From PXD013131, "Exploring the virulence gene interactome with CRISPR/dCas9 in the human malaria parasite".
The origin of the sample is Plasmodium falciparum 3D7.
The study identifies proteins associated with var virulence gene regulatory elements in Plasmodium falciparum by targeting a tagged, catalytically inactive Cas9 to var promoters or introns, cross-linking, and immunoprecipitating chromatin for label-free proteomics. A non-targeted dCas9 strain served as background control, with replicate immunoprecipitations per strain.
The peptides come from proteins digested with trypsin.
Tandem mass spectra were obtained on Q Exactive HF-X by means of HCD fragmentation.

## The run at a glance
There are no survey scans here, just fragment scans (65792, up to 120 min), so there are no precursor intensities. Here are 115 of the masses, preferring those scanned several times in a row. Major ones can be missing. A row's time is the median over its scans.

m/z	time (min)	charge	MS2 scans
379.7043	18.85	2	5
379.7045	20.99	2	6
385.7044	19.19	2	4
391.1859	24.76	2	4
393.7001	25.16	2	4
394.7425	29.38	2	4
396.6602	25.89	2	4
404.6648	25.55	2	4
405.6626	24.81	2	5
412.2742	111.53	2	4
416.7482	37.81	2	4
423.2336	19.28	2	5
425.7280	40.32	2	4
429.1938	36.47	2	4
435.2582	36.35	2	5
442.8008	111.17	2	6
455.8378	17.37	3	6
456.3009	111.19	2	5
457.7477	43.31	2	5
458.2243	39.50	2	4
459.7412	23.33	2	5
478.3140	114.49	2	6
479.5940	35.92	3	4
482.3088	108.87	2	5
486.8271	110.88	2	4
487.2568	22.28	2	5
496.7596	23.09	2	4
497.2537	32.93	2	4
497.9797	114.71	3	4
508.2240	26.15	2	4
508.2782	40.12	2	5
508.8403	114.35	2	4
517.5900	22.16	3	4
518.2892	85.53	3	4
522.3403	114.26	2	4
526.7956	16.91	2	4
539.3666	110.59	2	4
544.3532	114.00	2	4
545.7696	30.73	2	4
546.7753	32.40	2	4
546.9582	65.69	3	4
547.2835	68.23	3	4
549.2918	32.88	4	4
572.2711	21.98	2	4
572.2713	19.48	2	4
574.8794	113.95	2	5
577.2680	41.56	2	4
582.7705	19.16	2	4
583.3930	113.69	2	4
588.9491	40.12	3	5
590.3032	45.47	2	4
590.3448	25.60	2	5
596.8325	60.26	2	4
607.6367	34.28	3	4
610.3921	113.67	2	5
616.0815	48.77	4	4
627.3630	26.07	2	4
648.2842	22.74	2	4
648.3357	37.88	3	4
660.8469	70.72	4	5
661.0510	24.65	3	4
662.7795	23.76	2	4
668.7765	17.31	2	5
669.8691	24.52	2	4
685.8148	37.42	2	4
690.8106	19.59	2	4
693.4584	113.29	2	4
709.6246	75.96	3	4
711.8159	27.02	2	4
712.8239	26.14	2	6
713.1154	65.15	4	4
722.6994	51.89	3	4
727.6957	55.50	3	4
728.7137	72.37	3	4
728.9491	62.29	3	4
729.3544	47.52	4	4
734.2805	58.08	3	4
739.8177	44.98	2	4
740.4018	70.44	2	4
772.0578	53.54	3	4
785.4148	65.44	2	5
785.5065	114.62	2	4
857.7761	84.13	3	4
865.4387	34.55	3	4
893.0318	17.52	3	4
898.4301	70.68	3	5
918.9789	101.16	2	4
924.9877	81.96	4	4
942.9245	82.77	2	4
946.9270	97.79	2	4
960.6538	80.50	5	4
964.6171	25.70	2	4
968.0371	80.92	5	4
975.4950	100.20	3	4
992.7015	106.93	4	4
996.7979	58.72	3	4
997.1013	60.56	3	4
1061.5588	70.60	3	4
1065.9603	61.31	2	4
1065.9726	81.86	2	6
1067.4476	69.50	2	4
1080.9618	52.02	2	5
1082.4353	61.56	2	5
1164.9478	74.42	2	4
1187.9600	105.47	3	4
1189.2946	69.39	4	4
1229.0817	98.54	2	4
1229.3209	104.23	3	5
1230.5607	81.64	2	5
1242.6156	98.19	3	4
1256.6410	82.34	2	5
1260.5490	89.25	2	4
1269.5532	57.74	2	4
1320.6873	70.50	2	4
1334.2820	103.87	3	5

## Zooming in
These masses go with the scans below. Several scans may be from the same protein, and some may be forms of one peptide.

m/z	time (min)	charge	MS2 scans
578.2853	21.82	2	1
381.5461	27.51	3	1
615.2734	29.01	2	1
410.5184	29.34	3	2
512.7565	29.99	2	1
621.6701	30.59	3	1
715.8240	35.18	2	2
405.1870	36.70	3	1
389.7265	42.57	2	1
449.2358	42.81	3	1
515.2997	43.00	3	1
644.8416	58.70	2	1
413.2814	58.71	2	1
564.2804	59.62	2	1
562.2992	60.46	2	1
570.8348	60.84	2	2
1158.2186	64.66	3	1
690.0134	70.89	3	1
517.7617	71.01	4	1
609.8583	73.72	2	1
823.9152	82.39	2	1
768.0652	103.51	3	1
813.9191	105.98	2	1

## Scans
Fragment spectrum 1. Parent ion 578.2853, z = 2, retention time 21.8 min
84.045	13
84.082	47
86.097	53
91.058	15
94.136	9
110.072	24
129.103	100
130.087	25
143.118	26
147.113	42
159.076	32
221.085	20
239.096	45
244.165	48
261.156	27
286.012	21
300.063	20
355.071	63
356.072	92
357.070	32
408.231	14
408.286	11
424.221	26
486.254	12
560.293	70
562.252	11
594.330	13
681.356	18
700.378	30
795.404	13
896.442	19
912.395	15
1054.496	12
Ions assigned: 84.08 is immonium K-NH3, 86.10 is immonium L/I, 129.10 is y1-H2O, 130.09 is y1-NH3, 147.11 is y1, 159.08 is b2, 261.16 is y2, 424.22 is y3, 562.25 is b6, 594.33 is y5, 681.36 is y6, 795.40 is y7, 896.44 is y8, 1054.50 is y10
Match: TGTTNSGIYNK, probability 99%

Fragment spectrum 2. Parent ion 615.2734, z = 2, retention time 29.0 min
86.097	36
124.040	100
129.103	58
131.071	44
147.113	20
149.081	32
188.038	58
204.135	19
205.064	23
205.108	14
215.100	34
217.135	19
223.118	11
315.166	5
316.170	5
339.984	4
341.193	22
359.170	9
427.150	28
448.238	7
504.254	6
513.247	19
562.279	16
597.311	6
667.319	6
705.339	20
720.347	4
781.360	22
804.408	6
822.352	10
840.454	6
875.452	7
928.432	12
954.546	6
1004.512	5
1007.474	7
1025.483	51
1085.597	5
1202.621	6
Ions assigned: 129.10 is y1-H2O, 147.11 is y1, 204.14 is y2, 205.06 is b2, 341.19 is y3, 359.17 is internal-PFN, 504.25 is y4, 513.25 is y8++, 667.32 is y5, 781.36 is y6, 822.35 is internal-PFNYYH, 928.43 is y7, 1025.48 is y8
Match: GM[+15.9949]PFNYYHGK, probability 99%

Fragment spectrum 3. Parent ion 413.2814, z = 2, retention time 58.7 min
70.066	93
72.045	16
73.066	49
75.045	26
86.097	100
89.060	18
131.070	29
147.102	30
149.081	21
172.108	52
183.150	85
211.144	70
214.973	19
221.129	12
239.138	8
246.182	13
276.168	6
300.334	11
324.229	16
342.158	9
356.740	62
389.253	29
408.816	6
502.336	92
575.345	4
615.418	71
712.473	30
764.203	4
Ions assigned: 70.07 is immonium P, 86.10 is immonium L/I, 183.15 is a2, 211.14 is b2, 276.17 is y2, 324.23 is b3, 356.74 is y6++, 389.25 is y3, 502.34 is y4, 615.42 is y5, 712.47 is y6
Match: LPLLLTR, probability 99%

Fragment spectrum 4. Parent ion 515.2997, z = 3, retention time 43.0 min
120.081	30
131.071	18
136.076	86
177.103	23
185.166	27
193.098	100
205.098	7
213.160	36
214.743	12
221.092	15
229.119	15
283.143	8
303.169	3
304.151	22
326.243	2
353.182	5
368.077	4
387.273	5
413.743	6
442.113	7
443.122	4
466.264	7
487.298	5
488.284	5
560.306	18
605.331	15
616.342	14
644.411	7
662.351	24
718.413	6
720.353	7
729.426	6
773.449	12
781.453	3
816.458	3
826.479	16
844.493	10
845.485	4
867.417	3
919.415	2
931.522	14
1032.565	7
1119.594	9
Ions assigned: 120.08 is immonium F, 303.17 is b5++, 413.74 is y7++, 487.30 is y4, 605.33 is b5, 616.34 is y5, 718.41 is b6, 729.43 is y6, 826.48 is y7
Match: KDITFIPIESRPK, probability 90%

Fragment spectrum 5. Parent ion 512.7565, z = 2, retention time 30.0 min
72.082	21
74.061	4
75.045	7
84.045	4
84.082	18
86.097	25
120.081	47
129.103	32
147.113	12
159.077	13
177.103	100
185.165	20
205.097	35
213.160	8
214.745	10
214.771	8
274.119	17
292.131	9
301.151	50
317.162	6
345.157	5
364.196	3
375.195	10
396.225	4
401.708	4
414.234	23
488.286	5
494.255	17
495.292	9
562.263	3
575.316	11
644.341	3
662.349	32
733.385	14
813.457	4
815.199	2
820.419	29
Ions assigned: 84.08 is immonium K-NH3, 86.10 is immonium L/I, 120.08 is immonium F, 129.10 is y1-H2O, 147.11 is y1, 159.08 is internal-SA, 177.10 is a2, 205.10 is b2, 274.12 is b3-H2O, 292.13 is b3, 345.16 is b4-H2O, 375.20 is y3, 401.71 is y8-H2O++, 488.29 is y4, 575.32 is y5, 644.34 is y6-H2O, 662.35 is y6, 733.39 is y7, 820.42 is y8
Match: GFSASSLNNK, probability 99%

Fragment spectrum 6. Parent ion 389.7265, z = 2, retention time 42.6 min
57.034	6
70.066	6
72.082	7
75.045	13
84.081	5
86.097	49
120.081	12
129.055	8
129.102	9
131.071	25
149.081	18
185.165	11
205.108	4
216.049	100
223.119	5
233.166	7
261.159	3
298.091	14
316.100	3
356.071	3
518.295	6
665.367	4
Ions assigned: 84.08 is immonium K-NH3, 86.10 is immonium L/I, 120.08 is immonium F, 129.10 is y1-H2O, 233.17 is a2, 261.16 is b2, 518.30 is b5, 665.37 is y6
Match: IFGLSNK, probability 95%

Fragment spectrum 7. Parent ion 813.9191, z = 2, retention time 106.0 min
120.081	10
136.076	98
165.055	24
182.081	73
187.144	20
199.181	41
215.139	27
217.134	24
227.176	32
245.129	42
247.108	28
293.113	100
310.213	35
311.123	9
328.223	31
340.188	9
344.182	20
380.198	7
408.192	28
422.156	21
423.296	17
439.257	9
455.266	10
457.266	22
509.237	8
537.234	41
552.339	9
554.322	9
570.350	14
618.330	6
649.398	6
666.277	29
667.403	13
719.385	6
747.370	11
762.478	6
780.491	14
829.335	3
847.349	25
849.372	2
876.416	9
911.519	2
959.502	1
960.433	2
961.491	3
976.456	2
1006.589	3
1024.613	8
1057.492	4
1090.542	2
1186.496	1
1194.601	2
Ions assigned: 120.08 is immonium F, 136.08 is immonium Y, 182.08 is y1, 187.14 is internal-IT-CO, 199.18 is a2, 215.14 is internal-IT, 217.13 is internal-PF-CO, 227.18 is b2, 245.13 is internal-PF, 293.11 is y2-H2O, 310.21 is b3-H2O, 311.12 is y2, 328.22 is b3, 340.19 is internal-IEP, 344.18 is internal-TIE, 408.19 is internal-PFY, 422.16 is y3-H2O, 423.30 is b4-H2O, 455.27 is internal-PLPF, 457.27 is internal-ITIE, 537.23 is internal-PFYE, 552.34 is b5-H2O, 570.35 is b5, 618.33 is internal-PLPFY, 649.40 is b6-H2O, 666.28 is internal-PFYEE, 667.40 is b6, 747.37 is internal-PLPFYE, 762.48 is b7-H2O, 780.49 is b7, 829.34 is y6-H2O, 847.35 is y6, 960.43 is y7, 1006.59 is b9-H2O, 1024.61 is b9, 1057.49 is y8
Match: IITIEPLPFYEEY, probability 99%

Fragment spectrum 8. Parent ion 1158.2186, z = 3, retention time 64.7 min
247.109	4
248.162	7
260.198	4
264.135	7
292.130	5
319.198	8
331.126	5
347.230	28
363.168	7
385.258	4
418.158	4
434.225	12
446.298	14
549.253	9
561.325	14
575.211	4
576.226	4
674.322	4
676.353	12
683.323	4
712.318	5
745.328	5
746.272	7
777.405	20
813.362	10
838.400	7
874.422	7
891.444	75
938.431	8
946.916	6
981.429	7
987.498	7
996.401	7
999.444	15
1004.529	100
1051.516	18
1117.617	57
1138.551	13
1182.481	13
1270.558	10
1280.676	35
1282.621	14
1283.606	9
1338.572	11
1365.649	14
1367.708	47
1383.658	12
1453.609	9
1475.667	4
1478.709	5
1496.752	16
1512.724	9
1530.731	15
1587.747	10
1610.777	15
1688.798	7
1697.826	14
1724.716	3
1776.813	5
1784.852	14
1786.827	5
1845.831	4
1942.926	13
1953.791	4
Ions assigned: 260.20 is y2, 331.13 is internal-SNE, 347.23 is y3, 418.16 is internal-SSNE, 446.30 is y4, 561.33 is y5, 676.35 is y6, 683.32 is b14-H2O++, 777.41 is y7, 874.42 is y8-NH3, 891.44 is y8, 938.43 is b9, 987.50 is y9-NH3, 1004.53 is y9, 1051.52 is b10, 1117.62 is y10, 1138.55 is b11, 1280.68 is y11, 1365.65 is b14-H2O, 1367.71 is y12, 1383.66 is b14, 1496.75 is y13, 1512.72 is b15-H2O, 1530.73 is b15, 1587.75 is b16, 1688.80 is b17, 1697.83 is y15, 1784.85 is y16, 1845.83 is b19-NH3, 1942.93 is y18
Match: VNPSTTHNSLSGSTFGTSSNESYIINTDDVSLK, probability 99%

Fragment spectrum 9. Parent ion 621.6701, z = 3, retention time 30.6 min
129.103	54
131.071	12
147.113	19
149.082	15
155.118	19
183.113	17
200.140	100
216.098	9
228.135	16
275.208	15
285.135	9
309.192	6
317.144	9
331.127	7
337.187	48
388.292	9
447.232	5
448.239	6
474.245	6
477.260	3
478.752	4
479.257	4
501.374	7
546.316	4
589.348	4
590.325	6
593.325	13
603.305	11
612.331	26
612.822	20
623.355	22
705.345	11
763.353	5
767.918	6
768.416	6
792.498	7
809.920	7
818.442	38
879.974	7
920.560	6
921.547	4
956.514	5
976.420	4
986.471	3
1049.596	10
Ions assigned: 129.10 is y1-H2O, 147.11 is y1, 200.14 is a2, 228.14 is b2, 275.21 is y2, 331.13 is internal-TND, 388.29 is y3, 501.37 is y4, 589.35 is y9++, 767.92 is y12++, 768.42 is y12++ iso1, 792.50 is y6, 809.92 is y13-NH3++, 818.44 is y13++, 920.56 is y7, 1049.60 is y8
Match: NITNDQKEQYQILKK, probability 99%

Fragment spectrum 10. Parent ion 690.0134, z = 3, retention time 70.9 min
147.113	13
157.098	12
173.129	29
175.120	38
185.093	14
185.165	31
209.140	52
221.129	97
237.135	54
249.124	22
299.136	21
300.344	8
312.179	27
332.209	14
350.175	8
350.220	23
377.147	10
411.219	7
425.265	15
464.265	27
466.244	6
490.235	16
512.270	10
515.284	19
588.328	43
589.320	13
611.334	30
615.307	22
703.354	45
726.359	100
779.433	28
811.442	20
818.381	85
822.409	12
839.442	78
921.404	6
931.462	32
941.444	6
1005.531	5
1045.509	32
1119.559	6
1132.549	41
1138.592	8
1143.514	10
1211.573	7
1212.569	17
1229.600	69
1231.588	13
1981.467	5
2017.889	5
Ions assigned: 157.10 is internal-PS-CO, 175.12 is y1, 185.09 is internal-PS, 209.14 is a2, 237.14 is b2, 299.14 is internal-PSN, 312.18 is y2, 332.21 is b3-H2O, 350.22 is b3, 377.15 is internal-NFD, 411.22 is b7-H2O++, 425.27 is y3, 464.27 is b4, 466.24 is y7++, 490.24 is internal-INFD, 512.27 is b9++, 588.33 is y4, 611.33 is b5, 615.31 is y10++, 703.35 is y5, 726.36 is b6, 818.38 is y6, 822.41 is b7-NH3, 839.44 is b7, 931.46 is y7, 1005.53 is b9-H2O, 1045.51 is y8, 1119.56 is b10-H2O, 1132.55 is y9, 1211.57 is y10-H2O, 1212.57 is y10-NH3, 1229.60 is y10
Match: HVINFDLPSNIDDYIHR, probability 99%

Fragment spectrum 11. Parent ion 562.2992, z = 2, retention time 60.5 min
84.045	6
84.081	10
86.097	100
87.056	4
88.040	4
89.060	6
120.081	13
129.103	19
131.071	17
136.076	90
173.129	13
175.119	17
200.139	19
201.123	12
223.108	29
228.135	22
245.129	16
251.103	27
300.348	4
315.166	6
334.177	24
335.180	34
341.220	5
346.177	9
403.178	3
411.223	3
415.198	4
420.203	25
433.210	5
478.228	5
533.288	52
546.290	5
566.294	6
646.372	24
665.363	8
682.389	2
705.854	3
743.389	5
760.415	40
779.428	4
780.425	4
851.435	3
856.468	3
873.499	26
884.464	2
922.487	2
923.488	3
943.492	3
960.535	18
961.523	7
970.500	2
Ions assigned: 86.10 is immonium L/I, 87.06 is immonium N, 136.08 is immonium Y, 173.13 is internal-SL-CO, 175.12 is y1, 200.14 is internal-LN-CO, 201.12 is internal-SL, 223.11 is a2, 228.14 is internal-LN, 251.10 is b2, 315.17 is internal-SLN, 341.22 is internal-LNI, 346.18 is b3-H2O, 403.18 is y3-NH3, 420.20 is y3, 478.23 is b4, 533.29 is y4, 646.37 is y5, 743.39 is y6-NH3, 760.42 is y6, 856.47 is y7-NH3, 873.50 is y7, 960.54 is y8
Match: YSLNIIMNR, probability 99%

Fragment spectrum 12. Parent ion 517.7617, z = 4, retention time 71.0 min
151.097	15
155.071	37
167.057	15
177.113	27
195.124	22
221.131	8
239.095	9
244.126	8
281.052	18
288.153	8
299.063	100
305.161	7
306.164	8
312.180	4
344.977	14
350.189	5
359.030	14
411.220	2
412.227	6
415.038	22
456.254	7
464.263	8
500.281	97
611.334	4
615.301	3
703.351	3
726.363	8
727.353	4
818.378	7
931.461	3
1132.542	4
The same neutral mass as scan 10, in a different charge state and at about the same time. The peaks in common include that scan's b5, b6, y2, y5, y6, y7, y9 and y10++.
Ions assigned: 306.16 is b5++, 312.18 is y2, 411.22 is b7-H2O++, 464.26 is b4, 611.33 is b5, 615.30 is y10++, 703.35 is y5, 726.36 is b6, 818.38 is y6, 931.46 is y7, 1132.54 is y9
Match: HVINFDLPSNIDDYIHR, probability 90%

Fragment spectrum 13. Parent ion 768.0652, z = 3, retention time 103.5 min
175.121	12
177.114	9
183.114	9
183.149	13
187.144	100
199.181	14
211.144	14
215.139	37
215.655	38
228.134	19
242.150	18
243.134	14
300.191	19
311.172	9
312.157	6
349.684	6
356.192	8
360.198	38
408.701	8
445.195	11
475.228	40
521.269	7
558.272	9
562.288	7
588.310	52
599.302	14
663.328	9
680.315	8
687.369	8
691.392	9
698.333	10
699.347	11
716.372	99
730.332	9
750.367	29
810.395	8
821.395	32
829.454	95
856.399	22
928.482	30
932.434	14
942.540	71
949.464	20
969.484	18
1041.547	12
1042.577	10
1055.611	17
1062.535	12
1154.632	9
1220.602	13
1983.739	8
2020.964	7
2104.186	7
Ions assigned: 215.14 is a2, 243.13 is b2, 475.23 is y9++, 562.29 is y5, 599.30 is b5, 663.33 is y6, 750.37 is y7, 821.40 is y8, 856.40 is b8, 932.43 is y9-NH3, 949.46 is y9, 969.48 is b9, 1062.54 is y10, 1220.60 is y12
Match: IEENLAADLISALQASTNETAK, probability 99%

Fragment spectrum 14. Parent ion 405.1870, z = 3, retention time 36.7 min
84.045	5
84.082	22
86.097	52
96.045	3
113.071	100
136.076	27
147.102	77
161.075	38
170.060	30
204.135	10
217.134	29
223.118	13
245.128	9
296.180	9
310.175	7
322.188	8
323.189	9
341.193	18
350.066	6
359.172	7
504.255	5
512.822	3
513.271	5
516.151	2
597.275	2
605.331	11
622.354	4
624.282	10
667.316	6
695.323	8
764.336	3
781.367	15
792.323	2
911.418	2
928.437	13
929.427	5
Relative to scan 2, the neutral mass is about 15.99 Da lighter. Recurring here: that scan's y2, y3, y4, y5, y6 and y7.
Ions assigned: 84.08 is immonium K-NH3, 136.08 is immonium Y, 161.08 is a2, 204.14 is y2, 341.19 is y3, 359.17 is internal-PFN, 504.26 is y4, 667.32 is y5, 764.34 is y6-NH3, 781.37 is y6, 911.42 is y7-NH3, 928.44 is y7
Match: GMPFNYYHGK, probability 99%

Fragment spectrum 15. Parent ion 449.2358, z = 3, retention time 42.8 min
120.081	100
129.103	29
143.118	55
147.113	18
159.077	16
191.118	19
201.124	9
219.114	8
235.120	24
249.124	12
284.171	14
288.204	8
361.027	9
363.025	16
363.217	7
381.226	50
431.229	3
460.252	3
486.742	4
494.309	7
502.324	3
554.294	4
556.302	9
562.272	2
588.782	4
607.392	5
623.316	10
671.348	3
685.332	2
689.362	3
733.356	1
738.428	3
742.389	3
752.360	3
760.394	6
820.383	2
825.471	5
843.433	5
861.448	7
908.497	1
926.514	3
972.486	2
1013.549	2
Ions assigned: 120.08 is immonium F, 129.10 is y1-H2O, 147.11 is y1, 191.12 is y3++, 219.11 is b2, 235.12 is internal-PH, 284.17 is y2, 363.22 is y3-H2O, 381.23 is y3, 494.31 is y4, 607.39 is y5, 738.43 is y6, 825.47 is y7, 908.50 is y8-H2O, 926.51 is y8, 1013.55 is y9
Match: FANSTSMLIPHK, probability 99%

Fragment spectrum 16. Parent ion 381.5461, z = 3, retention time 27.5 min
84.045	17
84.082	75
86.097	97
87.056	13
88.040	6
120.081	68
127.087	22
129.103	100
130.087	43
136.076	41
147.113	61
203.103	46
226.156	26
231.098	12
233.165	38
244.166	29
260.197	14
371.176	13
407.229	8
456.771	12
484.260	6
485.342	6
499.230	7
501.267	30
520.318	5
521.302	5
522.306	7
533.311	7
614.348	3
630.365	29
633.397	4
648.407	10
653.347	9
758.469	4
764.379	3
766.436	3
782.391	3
Ions assigned: 84.05 is immonium E-H2O, 84.08 is immonium K-NH3, 86.10 is immonium L/I, 129.10 is y1-H2O, 130.09 is y1-NH3, 147.11 is y1, 203.10 is a2, 231.10 is b2, 260.20 is y2, 371.18 is internal-PAAM, 456.77 is y9++, 484.26 is internal-PAAMI, 533.31 is y5, 630.37 is y6
Match: TEGPKPAAMIK, probability 99%

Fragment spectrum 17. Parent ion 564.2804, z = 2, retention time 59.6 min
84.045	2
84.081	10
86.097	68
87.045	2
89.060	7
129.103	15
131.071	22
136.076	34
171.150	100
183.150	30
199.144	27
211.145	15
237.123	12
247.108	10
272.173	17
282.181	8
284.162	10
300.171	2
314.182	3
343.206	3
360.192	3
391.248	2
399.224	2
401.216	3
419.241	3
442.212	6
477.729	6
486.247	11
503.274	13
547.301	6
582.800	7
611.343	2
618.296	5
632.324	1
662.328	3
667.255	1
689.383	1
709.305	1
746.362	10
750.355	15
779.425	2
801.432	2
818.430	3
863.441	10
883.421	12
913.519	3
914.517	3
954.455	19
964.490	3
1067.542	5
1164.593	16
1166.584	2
Ions assigned: 84.05 is immonium E-H2O, 86.10 is immonium L/I, 136.08 is immonium Y, 237.12 is a2, 247.11 is b2-H2O, 272.17 is y2, 360.19 is b3-H2O, 401.22 is y3, 750.36 is y5, 863.44 is y6, 964.49 is y7
Match: YTLWYEPR, probability 99%

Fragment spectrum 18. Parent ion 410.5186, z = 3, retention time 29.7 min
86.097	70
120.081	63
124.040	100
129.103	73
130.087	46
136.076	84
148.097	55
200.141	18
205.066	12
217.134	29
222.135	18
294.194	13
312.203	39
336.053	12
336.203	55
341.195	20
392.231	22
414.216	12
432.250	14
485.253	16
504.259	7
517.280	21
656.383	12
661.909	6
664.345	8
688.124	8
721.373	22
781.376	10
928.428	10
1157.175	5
Same neutral mass as scan 2, in a different charge state. The peaks in common include that scan's b2, y3, y4, y6 and y7.
Ions assigned: 120.08 is immonium F, 129.10 is y1-H2O, 130.09 is y1-NH3, 136.08 is immonium Y, 205.07 is b2, 341.20 is y3, 504.26 is y4, 781.38 is y6, 928.43 is y7
Match: GM[+15.9949]PFNYYHGK, probability 99%

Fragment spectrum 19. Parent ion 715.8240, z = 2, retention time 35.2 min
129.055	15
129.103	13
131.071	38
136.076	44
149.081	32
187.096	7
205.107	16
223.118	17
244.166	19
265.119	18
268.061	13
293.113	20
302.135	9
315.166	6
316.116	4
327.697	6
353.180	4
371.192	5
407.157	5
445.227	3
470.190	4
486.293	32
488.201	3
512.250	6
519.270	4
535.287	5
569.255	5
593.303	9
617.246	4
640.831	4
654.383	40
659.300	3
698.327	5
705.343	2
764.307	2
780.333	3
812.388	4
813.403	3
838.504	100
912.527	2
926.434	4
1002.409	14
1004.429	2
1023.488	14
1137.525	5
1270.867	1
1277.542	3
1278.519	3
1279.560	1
Ions assigned: 129.10 is y1-H2O, 136.08 is immonium Y, 244.17 is y2, 265.12 is a2, 293.11 is b2, 407.16 is b3, 512.25 is y8++, 535.29 is y4, 780.33 is internal-PNNYYQ, 812.39 is y6, 926.43 is y7, 1023.49 is y8, 1137.53 is y9
Match: YENPNNYYQPK isolated at M+1, probability 99%

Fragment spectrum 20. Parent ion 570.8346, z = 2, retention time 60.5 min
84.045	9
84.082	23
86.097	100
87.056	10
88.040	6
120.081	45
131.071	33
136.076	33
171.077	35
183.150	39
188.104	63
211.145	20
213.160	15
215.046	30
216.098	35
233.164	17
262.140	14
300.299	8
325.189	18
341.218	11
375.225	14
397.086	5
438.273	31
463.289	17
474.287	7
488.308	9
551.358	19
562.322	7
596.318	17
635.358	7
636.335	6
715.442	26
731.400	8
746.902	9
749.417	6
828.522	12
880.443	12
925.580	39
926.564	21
Ions assigned: 84.08 is immonium K-NH3, 86.10 is immonium L/I, 87.06 is a1, 88.04 is immonium D, 183.15 is internal-PI-CO, 188.10 is a2, 211.15 is internal-PI, 216.10 is b2, 262.14 is y2, 325.19 is internal-PIN, 341.22 is internal-INL, 375.23 is y3, 438.27 is internal-PINL, 463.29 is y8++, 488.31 is y4, 551.36 is internal-PINLI, 562.32 is parent-NH3++, 635.36 is b6-H2O, 636.34 is b6-NH3, 715.44 is y6, 749.42 is b7-NH3, 828.52 is y7, 925.58 is y8
Match: NTPINLIIDK, probability 99%

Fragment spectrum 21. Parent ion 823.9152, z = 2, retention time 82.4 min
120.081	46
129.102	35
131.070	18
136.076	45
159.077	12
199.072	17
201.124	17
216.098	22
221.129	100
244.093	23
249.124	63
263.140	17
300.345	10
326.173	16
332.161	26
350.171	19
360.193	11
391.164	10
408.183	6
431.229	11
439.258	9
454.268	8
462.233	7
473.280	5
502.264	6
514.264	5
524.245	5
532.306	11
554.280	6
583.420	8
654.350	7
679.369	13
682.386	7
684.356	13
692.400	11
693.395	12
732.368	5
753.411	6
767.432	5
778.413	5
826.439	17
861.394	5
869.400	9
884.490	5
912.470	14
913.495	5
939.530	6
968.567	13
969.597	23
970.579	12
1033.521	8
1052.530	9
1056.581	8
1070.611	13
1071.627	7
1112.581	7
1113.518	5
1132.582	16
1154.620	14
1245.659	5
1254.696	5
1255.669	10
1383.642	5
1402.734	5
Ions assigned: 120.08 is immonium F, 129.10 is y1-H2O, 216.10 is a2, 244.09 is b2, 391.16 is b3, 532.31 is y5, 679.37 is y6, 826.44 is y7, 939.53 is y8, 1154.62 is y10, 1255.67 is y11, 1402.73 is y12
Match: NEFTNTLFFNTLGK isolated at M+1, probability 90%

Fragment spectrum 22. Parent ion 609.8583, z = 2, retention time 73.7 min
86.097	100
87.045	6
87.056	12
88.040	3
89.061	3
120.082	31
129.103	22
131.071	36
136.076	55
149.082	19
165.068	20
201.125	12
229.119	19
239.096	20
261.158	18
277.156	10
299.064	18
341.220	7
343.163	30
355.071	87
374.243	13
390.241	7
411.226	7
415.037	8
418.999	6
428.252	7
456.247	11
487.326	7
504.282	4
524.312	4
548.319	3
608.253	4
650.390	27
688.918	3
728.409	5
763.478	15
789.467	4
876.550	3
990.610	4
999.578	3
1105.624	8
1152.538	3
Ions assigned: 86.10 is immonium L/I, 87.06 is immonium N, 88.04 is immonium D, 129.10 is y1-H2O, 136.08 is immonium Y, 201.13 is a2, 229.12 is b2, 261.16 is y2, 277.16 is internal-IY, 341.22 is internal-NLI, 343.16 is b3, 374.24 is y3, 390.24 is internal-LIY, 428.25 is a4, 456.25 is b4, 487.33 is y4, 504.28 is internal-NLIY, 650.39 is y5, 763.48 is y6, 876.55 is y7, 990.61 is y8, 1105.62 is y9
Match: IDNLIYILNK, probability 99%

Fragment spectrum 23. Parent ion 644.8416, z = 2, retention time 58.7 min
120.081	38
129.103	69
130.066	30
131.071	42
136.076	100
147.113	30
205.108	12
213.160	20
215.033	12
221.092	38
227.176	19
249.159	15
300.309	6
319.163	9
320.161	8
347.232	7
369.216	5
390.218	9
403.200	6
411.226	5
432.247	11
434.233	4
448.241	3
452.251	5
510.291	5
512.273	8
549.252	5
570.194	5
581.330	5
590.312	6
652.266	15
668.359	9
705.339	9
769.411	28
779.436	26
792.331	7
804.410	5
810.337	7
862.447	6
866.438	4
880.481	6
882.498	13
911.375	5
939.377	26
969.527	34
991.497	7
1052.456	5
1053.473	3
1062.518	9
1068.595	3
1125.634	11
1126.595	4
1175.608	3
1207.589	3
Ions assigned: 129.10 is y1-H2O, 136.08 is immonium Y, 147.11 is y1, 221.09 is b2, 320.16 is b3, 347.23 is y3, 510.29 is y4, 581.33 is y5, 668.36 is y6, 769.41 is y7, 882.50 is y8, 969.53 is y9, 1068.60 is y10
Match: YGVSLTSAYSLK, probability 99%

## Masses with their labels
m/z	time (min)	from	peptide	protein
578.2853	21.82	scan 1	TGTTNSGIYNK	Rhoptry neck protein 2 (Q8IKV6)
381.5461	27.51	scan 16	TEGPKPAAMIK	60S ribosomal protein L21 (Q8ILK3)
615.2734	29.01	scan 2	GM[+15.9949]PFNYYHGK	60S ribosomal protein L21 (Q8ILK3)
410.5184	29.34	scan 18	GM[+15.9949]PFNYYHGK	60S ribosomal protein L21 (Q8ILK3)
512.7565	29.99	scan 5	GFSASSLNNK	Diacylglycerol kinase (Q8IKC5)
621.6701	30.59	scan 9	NITNDQKEQYQILKK	Diacylglycerol kinase (Q8IKC5)
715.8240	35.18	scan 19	YENPNNYYQPK isolated at M+1	Single-stranded DNA-binding protein, putative (Q8I3Q6)
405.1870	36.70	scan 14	GMPFNYYHGK	60S ribosomal protein L21 (Q8ILK3)
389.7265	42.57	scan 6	IFGLSNK	Prohibitin (Q8IJP8)
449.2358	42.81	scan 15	FANSTSMLIPHK	Rhoptry neck protein 2 (Q8IKV6)
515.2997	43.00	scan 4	KDITFIPIESRPK	Rhoptry neck protein 2 (Q8IKV6)
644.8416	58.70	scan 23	YGVSLTSAYSLK	Rhoptry neck protein 2 (Q8IKV6)
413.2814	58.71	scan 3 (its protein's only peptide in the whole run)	LPLLLTR	AP-2 complex subunit alpha, putative (C6KT12) (rests on one peptide)
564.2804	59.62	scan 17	YTLWYEPR	Rhoptry neck protein 2 (Q8IKV6)
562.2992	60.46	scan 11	YSLNIIMNR	RNA helicase (Q8IAU1)
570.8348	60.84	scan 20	NTPINLIIDK	Diacylglycerol kinase (Q8IKC5)
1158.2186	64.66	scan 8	VNPSTTHNSLSGSTFGTSSNESYIINTDDVSLK	pfsec23
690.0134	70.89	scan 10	HVINFDLPSNIDDYIHR	RNA helicase (Q8IAU1)
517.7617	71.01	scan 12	HVINFDLPSNIDDYIHR	RNA helicase (Q8IAU1)
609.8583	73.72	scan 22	IDNLIYILNK	PH domain-containing protein (Q8IHV2)
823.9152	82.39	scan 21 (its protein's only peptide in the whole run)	NEFTNTLFFNTLGK isolated at M+1	Phosphoinositide-binding protein, putative (Q8IBP4) (rests on one peptide)
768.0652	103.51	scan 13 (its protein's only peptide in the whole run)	IEENLAADLISALQASTNETAK	DUF726-domain-containing protein (Q8I5Y6) (rests on one peptide)
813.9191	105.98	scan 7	IITIEPLPFYEEY	60S ribosomal protein L21 (Q8ILK3)

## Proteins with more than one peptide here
- Scans 1, 4, 15, 17 and 23: 5 peptides of Rhoptry neck protein 2 (PF3D7_1452000, Q8IKV6). These scans cover residues 100-110, 1178-1190, 1330-1337, 1511-1522 and 1947-1958 of its 2189 residues.
- Scans 2, 7, 14, 16 and 18: 3 peptides of 60S ribosomal protein L21 (PF3D7_1426000, Q8ILK3). These scans cover residues 52-61, 133-143 and 149-161 of its 161 residues.
- Scans 5, 9 and 20: 3 peptides of Diacylglycerol kinase (PF3D7_1471400, Q8IKC5). These scans cover residues 71-80, 313-322 and 401-415 of its 499 residues.
- Scans 10, 11 and 12: 2 peptides of RNA helicase (PF3D7_0810600, Q8IAU1). These scans cover residues 391-399 and 716-732 of its 941 residues.